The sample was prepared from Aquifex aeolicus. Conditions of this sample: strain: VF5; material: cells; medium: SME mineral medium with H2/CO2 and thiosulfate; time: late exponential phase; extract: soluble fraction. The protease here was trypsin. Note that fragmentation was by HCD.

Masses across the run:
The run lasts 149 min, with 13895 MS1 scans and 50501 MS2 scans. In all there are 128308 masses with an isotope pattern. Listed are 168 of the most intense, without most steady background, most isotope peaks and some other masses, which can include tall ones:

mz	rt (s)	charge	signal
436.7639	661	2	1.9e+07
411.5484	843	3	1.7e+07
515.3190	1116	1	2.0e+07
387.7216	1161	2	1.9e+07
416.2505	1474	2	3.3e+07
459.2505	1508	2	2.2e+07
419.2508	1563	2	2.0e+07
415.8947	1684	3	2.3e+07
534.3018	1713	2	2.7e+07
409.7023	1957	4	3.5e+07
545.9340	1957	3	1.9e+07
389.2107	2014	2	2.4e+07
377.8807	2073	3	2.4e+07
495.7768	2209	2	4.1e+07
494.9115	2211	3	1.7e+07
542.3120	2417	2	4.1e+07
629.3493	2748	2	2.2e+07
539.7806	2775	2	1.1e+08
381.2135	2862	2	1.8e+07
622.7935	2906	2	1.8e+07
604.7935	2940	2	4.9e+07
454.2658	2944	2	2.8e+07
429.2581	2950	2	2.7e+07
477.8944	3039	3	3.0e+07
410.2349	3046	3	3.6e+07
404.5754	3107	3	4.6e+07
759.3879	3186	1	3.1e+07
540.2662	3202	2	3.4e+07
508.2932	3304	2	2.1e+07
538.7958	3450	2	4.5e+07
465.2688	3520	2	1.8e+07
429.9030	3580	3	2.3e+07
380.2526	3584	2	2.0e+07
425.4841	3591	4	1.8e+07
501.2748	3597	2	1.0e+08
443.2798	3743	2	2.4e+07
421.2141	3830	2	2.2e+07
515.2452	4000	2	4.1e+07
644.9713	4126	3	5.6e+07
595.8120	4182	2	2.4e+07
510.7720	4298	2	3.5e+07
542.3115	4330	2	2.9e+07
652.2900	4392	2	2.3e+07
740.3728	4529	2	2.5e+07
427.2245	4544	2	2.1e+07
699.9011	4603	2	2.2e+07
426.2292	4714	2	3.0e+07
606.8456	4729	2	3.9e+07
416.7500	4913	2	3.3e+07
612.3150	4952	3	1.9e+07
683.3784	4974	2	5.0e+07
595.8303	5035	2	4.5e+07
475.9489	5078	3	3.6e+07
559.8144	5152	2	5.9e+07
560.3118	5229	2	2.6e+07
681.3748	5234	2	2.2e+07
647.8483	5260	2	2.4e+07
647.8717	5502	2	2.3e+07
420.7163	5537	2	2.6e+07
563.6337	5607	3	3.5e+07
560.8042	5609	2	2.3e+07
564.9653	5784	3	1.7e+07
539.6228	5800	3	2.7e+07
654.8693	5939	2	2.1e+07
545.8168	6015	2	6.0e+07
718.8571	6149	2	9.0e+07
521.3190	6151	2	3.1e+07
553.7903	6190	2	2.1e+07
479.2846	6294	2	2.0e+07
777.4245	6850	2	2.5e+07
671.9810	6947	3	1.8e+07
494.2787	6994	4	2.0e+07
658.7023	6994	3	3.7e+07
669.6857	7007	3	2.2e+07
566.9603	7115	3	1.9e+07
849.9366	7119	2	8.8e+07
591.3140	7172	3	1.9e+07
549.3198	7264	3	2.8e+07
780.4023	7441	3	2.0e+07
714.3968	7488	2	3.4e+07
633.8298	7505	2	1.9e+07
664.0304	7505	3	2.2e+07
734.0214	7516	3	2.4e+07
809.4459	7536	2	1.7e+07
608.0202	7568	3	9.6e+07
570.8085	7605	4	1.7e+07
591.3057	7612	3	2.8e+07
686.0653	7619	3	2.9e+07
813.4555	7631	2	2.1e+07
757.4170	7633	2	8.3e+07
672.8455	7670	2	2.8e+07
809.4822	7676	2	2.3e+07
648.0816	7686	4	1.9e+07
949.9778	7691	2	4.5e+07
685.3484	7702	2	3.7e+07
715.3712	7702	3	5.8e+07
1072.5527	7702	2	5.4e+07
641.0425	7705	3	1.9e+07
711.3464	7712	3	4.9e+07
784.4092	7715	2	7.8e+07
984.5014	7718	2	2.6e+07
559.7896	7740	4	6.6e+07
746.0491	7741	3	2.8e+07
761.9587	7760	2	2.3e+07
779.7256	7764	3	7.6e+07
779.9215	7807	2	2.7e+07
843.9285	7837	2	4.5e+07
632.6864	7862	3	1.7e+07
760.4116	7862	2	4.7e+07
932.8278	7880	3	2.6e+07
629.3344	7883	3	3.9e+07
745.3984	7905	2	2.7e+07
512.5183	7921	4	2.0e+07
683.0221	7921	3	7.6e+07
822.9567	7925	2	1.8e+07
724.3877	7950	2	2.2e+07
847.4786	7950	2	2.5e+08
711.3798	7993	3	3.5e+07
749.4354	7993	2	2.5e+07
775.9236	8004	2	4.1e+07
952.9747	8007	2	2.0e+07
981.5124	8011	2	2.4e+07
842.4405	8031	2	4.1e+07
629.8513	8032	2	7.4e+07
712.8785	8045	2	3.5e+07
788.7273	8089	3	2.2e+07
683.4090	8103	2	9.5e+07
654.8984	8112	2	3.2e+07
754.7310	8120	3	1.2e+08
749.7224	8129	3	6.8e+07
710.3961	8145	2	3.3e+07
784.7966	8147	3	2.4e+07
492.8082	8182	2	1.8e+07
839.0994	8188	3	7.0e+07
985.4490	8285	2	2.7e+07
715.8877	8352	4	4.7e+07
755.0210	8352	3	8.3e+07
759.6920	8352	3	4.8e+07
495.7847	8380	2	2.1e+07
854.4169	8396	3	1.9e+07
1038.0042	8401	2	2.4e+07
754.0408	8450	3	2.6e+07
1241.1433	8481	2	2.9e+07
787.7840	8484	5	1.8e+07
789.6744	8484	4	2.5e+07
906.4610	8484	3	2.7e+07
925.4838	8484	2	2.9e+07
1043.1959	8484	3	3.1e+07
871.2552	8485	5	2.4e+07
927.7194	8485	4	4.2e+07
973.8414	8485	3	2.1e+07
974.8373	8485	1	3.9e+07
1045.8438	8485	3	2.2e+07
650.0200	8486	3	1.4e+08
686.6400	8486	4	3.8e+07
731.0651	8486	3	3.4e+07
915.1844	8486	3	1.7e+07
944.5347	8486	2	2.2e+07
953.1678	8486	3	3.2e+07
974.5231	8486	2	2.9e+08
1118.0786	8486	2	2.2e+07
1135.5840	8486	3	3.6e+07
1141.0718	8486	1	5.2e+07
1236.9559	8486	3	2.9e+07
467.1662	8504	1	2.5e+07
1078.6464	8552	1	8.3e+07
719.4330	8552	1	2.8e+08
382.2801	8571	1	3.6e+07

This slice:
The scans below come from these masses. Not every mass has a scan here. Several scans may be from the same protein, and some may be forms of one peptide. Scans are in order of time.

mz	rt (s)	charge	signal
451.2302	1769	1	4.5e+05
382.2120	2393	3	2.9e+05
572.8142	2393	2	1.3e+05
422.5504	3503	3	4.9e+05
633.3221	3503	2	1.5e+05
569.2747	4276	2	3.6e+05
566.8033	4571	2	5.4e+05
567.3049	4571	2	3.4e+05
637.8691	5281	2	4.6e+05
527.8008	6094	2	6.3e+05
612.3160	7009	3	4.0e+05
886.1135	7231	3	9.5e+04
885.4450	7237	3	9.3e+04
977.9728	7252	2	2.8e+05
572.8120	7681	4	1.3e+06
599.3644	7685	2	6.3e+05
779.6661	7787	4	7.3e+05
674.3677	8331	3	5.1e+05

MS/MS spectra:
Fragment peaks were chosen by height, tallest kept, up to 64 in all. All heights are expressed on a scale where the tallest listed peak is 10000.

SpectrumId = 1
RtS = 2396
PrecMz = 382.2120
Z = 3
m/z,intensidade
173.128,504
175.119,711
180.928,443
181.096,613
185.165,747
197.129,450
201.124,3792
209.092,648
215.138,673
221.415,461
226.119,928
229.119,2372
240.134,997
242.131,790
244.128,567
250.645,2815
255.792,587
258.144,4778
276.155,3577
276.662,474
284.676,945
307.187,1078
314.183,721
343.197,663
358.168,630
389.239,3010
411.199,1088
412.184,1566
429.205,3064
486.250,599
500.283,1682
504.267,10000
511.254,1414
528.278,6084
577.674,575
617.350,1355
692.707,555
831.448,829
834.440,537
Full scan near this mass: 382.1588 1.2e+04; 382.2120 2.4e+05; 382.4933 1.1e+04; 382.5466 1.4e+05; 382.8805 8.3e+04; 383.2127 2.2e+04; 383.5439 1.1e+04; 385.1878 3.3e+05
Candidates:
* ANKDVIDIEK (prob. 99%)
Fragment matches: 201.124 (int. ID-CO), 229.119 (int. ID), 244.128 (int. KD), 258.144 (y2-H2O), 276.155 (y2), 314.183 (b3), 343.197 (int. KDV), 389.239 (y3), 411.199 (b4-H2O), 412.184 (b4-NH3), 429.205 (b4), 500.283 (a5), 504.267 (y4), 511.254 (b5-NH3), 528.278 (b5), 617.350 (y5), 831.448 (y7)

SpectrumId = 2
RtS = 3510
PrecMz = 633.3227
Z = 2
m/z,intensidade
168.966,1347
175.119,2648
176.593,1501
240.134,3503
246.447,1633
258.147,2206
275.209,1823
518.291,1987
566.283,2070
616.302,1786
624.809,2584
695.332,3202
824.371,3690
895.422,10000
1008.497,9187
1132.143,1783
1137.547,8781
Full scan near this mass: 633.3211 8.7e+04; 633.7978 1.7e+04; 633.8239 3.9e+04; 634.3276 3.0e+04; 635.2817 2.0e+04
Candidates:
* KEIAEEIYDR (prob. 99%)
Fragment matches: 175.119 (y1), 240.134 (b2-H2O), 258.147 (b2), 566.283 (y4), 624.809 (p-NH3 2+), 695.332 (y5), 824.371 (y6), 895.422 (y7), 1008.497 (y8), 1137.547 (y9)

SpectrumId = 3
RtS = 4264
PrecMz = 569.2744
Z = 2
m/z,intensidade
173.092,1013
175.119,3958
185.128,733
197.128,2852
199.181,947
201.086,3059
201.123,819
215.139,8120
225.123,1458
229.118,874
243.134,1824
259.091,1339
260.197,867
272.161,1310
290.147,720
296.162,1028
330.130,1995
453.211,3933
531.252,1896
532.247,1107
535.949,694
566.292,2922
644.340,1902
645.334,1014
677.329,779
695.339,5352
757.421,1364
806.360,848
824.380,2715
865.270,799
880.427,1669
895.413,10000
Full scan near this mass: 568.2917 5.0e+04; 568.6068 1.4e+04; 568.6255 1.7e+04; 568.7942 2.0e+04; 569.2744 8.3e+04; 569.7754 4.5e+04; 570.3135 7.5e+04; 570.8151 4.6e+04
Relative to scan 2, this peptide measures about 128.10 Da lighter. The peaks in common include that scan's y1, y4, y5, y6 and y7.
Candidates:
* EIAEEIYDR (prob. 99%)
Fragment matches: 173.092 (int. AE-CO), 175.119 (y1), 185.128 (int. IA), 201.086 (int. AE), 215.139 (a2), 225.123 (b2-H2O), 243.134 (b2), 259.091 (int. EE), 290.147 (y2), 296.162 (b3-H2O), 330.130 (int. AEE), 453.211 (y3), 566.292 (y4), 677.329 (y5-H2O), 695.339 (y5), 806.360 (y6-H2O), 824.380 (y6), 895.413 (y7)

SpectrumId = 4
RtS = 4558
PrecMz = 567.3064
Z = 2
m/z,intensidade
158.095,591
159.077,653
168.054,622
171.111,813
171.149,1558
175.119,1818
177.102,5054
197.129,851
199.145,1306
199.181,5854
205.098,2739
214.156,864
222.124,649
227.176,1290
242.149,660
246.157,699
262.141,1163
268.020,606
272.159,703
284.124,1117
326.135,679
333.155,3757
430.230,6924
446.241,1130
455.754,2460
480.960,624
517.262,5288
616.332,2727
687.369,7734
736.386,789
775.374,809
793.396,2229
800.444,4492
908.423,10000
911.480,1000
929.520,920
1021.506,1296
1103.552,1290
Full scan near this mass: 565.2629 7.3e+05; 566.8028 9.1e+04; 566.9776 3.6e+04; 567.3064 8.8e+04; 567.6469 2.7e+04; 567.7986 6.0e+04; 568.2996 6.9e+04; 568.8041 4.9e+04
Candidates:
* GFQIAVSPADK as its M+1 isotope (prob. 99%)
Fragment matches: 171.111 (int. AV), 177.102 (a2), 205.098 (b2), 214.156 (int. QI-CO), 242.149 (int. QI), 262.141 (y2), 284.124 (int. PAD), 333.155 (b3), 430.230 (y4), 446.241 (b4), 455.754 (y9-H2O 2+), 517.262 (y5), 616.332 (y6), 687.369 (y7), 911.480 (y9-NH3)

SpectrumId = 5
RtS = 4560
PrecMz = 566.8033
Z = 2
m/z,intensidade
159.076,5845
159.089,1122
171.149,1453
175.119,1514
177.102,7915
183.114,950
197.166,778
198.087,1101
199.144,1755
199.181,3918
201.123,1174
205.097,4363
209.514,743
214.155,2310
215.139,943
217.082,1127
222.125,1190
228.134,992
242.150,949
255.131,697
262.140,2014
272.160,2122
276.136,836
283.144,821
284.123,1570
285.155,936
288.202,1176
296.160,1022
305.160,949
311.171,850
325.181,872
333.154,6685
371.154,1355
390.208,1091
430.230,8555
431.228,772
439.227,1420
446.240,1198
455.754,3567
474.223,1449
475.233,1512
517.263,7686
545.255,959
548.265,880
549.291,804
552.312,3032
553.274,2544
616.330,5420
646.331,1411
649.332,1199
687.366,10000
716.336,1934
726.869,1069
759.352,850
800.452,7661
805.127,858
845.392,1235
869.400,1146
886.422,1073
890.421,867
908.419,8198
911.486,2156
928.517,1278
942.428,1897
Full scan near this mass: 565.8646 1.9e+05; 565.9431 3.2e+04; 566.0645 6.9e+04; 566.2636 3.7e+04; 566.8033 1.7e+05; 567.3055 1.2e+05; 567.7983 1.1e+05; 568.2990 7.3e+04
Candidates:
* GFQIAVSPADK (prob. 99%)
Fragment matches: 177.102 (a2), 205.097 (b2), 214.155 (int. QI-CO), 242.150 (int. QI), 262.140 (y2), 276.136 (int. FQ), 284.123 (int. PAD), 305.160 (a3), 333.154 (b3), 371.154 (int. SPAD), 430.230 (y4), 446.240 (b4), 455.754 (y9-H2O 2+), 517.263 (y5), 616.330 (y6), 687.366 (y7), 800.452 (y8), 911.486 (y9-NH3), 928.517 (y9)

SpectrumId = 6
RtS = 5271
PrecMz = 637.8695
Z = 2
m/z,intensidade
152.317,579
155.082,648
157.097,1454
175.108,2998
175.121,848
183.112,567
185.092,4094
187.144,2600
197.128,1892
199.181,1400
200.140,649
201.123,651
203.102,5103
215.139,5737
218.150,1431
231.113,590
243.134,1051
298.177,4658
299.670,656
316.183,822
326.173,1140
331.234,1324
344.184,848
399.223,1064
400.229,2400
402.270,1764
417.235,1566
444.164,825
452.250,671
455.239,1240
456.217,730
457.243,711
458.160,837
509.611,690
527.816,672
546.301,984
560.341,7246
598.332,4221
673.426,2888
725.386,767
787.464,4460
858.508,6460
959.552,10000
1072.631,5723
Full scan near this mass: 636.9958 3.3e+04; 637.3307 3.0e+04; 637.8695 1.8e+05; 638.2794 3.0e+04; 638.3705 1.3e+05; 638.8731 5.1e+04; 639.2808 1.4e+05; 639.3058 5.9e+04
Candidates:
* TTLTANIGTALAK (prob. 99%)
Fragment matches: 175.108 (a2), 185.092 (b2-H2O), 187.144 (int. TL-CO), 197.128 (int. TL-H2O), 200.140 (y2-H2O), 201.123 (y2-NH3), 203.102 (b2), 215.139 (int. TL), 218.150 (y2), 298.177 (b3-H2O), 316.183 (b3), 331.234 (y3), 399.223 (b4-H2O), 402.270 (y4), 417.235 (b4), 527.816 (y11-H2O 2+), 560.341 (y6), 673.426 (y7), 787.464 (y8), 858.508 (y9), 959.552 (y10), 1072.631 (y11)

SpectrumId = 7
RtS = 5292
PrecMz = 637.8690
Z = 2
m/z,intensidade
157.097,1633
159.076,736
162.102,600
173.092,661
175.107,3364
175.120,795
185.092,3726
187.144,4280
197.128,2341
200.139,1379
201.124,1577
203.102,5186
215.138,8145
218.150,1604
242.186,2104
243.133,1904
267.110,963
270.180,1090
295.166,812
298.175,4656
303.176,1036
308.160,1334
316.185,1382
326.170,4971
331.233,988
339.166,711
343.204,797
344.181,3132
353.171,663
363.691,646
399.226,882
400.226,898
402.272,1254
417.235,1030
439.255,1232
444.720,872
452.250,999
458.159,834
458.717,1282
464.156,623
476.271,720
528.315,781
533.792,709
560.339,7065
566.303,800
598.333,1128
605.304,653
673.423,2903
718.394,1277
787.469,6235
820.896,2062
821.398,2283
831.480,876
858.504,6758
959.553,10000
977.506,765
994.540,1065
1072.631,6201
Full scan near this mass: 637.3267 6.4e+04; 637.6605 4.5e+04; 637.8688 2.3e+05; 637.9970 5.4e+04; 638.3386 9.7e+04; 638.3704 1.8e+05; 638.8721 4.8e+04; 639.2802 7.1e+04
The same precursor as scan 6 and at about the same time. The peaks in common include that scan's y3, y4, y6, y7, y8, y9, y10 and y11.
Candidates:
* TTLTANIGTALAK (prob. 99%)
Fragment matches: 159.076 (int. GT), 173.092 (int. TA), 175.107 (a2), 185.092 (b2-H2O), 187.144 (int. TL-CO), 197.128 (int. TL-H2O), 200.139 (y2-H2O), 201.124 (y2-NH3), 203.102 (b2), 215.138 (int. TL), 218.150 (y2), 298.175 (b3-H2O), 316.185 (b3), 331.233 (y3), 399.226 (b4-H2O), 402.272 (y4), 417.235 (b4), 560.339 (y6), 673.423 (y7), 787.469 (y8), 858.504 (y9), 959.553 (y10), 1072.631 (y11)

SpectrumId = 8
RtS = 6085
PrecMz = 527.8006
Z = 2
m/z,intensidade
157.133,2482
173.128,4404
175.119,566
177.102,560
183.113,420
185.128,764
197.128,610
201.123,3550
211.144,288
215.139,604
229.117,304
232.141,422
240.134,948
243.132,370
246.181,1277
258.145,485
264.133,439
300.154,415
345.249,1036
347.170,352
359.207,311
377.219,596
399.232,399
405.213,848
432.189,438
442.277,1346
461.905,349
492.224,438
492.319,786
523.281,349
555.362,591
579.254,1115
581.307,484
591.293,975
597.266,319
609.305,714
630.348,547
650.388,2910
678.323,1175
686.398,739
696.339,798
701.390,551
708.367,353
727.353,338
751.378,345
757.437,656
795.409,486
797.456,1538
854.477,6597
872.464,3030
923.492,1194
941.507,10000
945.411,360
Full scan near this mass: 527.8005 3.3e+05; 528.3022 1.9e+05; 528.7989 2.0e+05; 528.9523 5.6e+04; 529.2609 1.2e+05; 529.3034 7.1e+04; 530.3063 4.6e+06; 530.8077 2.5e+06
Candidates:
* ISGFGTFVVK (prob. 99%)
Fragment matches: 173.128 (a2), 183.113 (b2-H2O), 201.123 (b2), 240.134 (b3-H2O), 246.181 (y2), 258.145 (b3), 345.249 (y3), 377.219 (a4), 399.232 (y7 2+), 405.213 (b4), 492.319 (y4), 650.388 (y6), 797.456 (y7), 854.477 (y8), 923.492 (y9-H2O), 941.507 (y9)

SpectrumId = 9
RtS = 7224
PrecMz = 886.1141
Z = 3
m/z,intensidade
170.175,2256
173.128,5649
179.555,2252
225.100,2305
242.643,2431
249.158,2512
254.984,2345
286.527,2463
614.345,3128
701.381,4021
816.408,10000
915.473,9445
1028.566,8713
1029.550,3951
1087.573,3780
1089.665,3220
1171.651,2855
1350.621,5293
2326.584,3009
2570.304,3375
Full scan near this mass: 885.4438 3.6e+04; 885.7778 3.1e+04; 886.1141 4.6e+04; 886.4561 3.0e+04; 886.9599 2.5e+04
Candidates:
* TVEEIKNSGNYDYILVDSPAGIEK as its M+2 isotope (prob. 90%)
Fragment matches: 173.128 (a2), 614.345 (y6), 701.381 (y7), 816.408 (y8), 915.473 (y9), 1028.566 (y10), 1350.621 (b12)

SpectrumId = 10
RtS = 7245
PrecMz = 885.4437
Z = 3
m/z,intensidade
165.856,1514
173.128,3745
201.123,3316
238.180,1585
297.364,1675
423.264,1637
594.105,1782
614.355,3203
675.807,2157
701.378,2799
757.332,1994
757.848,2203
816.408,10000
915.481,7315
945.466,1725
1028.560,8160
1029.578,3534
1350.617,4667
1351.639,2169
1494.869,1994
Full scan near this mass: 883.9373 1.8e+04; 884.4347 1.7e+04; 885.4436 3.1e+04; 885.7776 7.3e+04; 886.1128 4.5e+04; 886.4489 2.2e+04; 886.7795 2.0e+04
Candidates:
* TVEEIKNSGNYDYILVDSPAGIEK (prob. 90%)
Fragment matches: 173.128 (a2), 201.123 (b2), 614.355 (y6), 675.807 (b12 2+), 701.378 (y7), 757.332 (b13 2+), 816.408 (y8), 915.481 (y9), 1028.560 (y10), 1350.617 (b12)

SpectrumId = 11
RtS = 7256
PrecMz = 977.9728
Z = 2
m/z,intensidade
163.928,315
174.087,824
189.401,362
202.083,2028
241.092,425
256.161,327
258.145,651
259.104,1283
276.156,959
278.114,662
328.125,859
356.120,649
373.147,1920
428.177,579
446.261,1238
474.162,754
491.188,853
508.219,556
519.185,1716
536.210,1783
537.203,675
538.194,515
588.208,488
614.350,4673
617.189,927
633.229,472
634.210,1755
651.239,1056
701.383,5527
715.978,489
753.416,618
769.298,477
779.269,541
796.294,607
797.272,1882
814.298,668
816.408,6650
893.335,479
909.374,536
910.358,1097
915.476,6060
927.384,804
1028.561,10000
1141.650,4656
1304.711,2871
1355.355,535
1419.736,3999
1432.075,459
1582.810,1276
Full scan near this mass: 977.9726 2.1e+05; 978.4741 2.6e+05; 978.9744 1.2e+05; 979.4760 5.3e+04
Relative to scan 10, the neutral mass is about 699.38 Da lighter. The peaks in common include scan 10's y6, y7, y8, y9 and y10. Shifted by that mass: that scan's b12 to 651.239 (b6 here).
Candidates:
* NSGNYDYILVDSPAGIEK (prob. 99%)
Fragment matches: 174.087 (a2), 202.083 (b2), 241.092 (b3-H2O), 258.145 (y2-H2O), 259.104 (b3), 276.156 (y2), 278.114 (int. NY), 356.120 (b4-NH3), 373.147 (b4), 446.261 (y4), 508.219 (a5), 519.185 (b5-NH3), 536.210 (b5), 614.350 (y6), 633.229 (b6-H2O), 634.210 (b6-NH3), 651.239 (b6), 701.383 (y7), 796.294 (b7-H2O), 797.272 (b7-NH3), 814.298 (b7), 816.408 (y8), 909.374 (b8-H2O), 910.358 (b8-NH3), 915.476 (y9), 927.384 (b8), 1028.561 (y10), 1141.650 (y11), 1304.711 (y12), 1419.736 (y13), 1582.810 (y14)

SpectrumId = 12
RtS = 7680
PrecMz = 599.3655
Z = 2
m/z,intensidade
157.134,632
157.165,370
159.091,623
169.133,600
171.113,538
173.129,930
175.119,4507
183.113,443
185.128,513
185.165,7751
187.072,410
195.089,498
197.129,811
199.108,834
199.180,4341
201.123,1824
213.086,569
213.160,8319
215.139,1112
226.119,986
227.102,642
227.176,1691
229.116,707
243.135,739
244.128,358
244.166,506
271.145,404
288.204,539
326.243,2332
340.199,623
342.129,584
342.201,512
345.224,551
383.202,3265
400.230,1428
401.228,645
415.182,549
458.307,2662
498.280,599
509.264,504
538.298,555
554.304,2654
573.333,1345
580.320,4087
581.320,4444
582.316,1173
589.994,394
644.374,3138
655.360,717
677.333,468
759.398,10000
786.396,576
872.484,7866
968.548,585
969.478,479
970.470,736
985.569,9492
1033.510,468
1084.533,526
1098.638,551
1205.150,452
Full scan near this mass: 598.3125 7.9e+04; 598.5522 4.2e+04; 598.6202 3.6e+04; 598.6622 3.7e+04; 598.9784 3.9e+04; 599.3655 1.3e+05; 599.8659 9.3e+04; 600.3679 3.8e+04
Candidates:
* VLLIDADIGLR (prob. 99%)
Fragment matches: 171.113 (int. IG), 175.119 (y1), 185.165 (a2), 187.072 (int. DA), 199.180 (int. LL-CO), 201.123 (int. ID-CO), 213.160 (b2), 227.176 (int. LL), 229.116 (int. ID), 288.204 (y2), 326.243 (b3), 342.201 (int. LID), 345.224 (y3), 415.182 (int. IDAD), 458.307 (y4), 573.333 (y5), 644.374 (y6), 759.398 (y7), 872.484 (y8), 968.548 (y9-NH3), 985.569 (y9), 1098.638 (y10)

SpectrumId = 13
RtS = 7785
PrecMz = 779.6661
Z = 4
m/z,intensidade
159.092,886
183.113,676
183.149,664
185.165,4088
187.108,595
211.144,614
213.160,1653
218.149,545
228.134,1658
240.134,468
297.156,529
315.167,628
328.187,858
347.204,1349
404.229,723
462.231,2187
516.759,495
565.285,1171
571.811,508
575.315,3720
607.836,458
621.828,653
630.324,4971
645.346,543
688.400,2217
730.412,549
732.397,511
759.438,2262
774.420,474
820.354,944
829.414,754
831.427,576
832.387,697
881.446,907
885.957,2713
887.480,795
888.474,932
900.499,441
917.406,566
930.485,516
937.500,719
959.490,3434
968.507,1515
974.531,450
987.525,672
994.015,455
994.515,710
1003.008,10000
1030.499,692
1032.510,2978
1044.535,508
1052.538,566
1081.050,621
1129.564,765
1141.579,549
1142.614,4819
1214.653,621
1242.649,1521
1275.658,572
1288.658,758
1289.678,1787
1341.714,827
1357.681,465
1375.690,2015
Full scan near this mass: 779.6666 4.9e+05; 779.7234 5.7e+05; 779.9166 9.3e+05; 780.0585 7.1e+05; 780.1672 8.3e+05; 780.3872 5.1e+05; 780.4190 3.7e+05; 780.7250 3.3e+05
Candidates:
* LVDFTNRGEPIVLDEKFPASQAIIDTAR (prob. 99%)
Fragment matches: 183.149 (int. PI-CO), 185.165 (a2), 211.144 (int. PI), 213.160 (b2), 328.187 (b3), 347.204 (y3), 462.231 (y4), 516.759 (b9 2+), 565.285 (b10 2+), 571.811 (y11 2+), 575.315 (y5), 621.828 (b11 2+), 645.346 (y12 2+), 688.400 (y6), 759.438 (y7), 829.414 (b7-NH3), 831.427 (y15 2+), 937.500 (y17 2+), 968.507 (y26 3+), 974.531 (y9), 987.525 (b17 2+), 1032.510 (b9), 1129.564 (b10), 1142.614 (y11), 1214.653 (a11), 1242.649 (b11), 1289.678 (y12), 1341.714 (b12)

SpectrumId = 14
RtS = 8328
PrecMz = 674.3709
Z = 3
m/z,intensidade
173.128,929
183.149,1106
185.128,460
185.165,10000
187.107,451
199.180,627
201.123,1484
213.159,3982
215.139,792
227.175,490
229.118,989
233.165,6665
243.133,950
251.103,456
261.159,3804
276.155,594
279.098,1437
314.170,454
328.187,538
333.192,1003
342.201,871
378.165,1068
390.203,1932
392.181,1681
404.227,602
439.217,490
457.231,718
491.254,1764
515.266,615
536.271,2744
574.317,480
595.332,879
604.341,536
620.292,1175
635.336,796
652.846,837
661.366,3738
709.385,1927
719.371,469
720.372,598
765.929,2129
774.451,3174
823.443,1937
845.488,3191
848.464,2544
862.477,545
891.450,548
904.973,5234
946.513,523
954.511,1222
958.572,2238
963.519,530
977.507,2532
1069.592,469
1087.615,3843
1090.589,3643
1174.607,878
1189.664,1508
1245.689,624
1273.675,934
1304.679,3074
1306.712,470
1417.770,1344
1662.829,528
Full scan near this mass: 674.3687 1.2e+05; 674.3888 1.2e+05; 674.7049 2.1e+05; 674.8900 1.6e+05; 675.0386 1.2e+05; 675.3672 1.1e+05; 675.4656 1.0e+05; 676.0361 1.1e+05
Candidates:
* IVYDILDVLEGRVPYEK (prob. 99%)
Fragment matches: 185.165 (a2), 199.180 (int. IL-CO), 201.123 (int. DI-CO), 213.159 (b2), 215.139 (int. LE-CO), 227.175 (int. IL), 229.118 (int. DI), 243.133 (int. LE), 251.103 (int. YD-CO), 276.155 (y2), 279.098 (int. YD), 328.187 (int. LDV), 342.201 (int. DIL), 378.165 (int. VYD), 392.181 (int. YDI), 439.217 (y3), 457.231 (int. DILD), 491.254 (b4), 536.271 (y4), 595.332 (y10 2+), 604.341 (b5), 635.336 (y5), 652.846 (y11 2+), 709.385 (y12 2+), 765.929 (y13 2+), 823.443 (y14 2+), 848.464 (y7), 904.973 (y15 2+), 954.511 (y16 2+), 977.507 (y8), 1090.589 (y9), 1189.664 (y10), 1304.679 (y11), 1417.770 (y12)

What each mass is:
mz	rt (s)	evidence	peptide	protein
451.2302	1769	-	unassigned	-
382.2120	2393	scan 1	ANKDVIDIEK	minD2
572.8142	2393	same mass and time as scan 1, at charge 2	ANKDVIDIEK	minD2
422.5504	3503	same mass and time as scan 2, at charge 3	KEIAEEIYDR	hup
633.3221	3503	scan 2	KEIAEEIYDR	hup
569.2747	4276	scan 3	EIAEEIYDR	hup
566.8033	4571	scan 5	GFQIAVSPADK	minD2
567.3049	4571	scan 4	GFQIAVSPADK as its M+1 isotope	minD2
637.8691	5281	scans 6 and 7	TTLTANIGTALAK	minD2
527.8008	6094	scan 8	ISGFGTFVVK	hup
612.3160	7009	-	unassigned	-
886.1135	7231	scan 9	TVEEIKNSGNYDYILVDSPAGIEK as its M+2 isotope	minD2
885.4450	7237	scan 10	TVEEIKNSGNYDYILVDSPAGIEK	minD2
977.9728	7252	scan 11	NSGNYDYILVDSPAGIEK	minD2
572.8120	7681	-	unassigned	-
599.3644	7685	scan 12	VLLIDADIGLR	minD2
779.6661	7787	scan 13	LVDFTNRGEPIVLDEKFPASQAIIDTAR	minD2
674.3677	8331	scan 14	IVYDILDVLEGRVPYEK	minD2

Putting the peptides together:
- Scans 1, 4, 5, 6, 7, 9, 10, 11, 12, 13 and 14: 8 peptides of Septum site-determining protein MinD (minD2, O67033). These scans cover residues 17-29, 34-44, 56-72, 92-101, 105-139 and 210-237 of its 262 residues.
- Scans 2, 3 and 8: 3 peptides of DNA-binding protein HU (hup, O67461). These scans cover residues 4-13 and 50-59 of its 94 residues.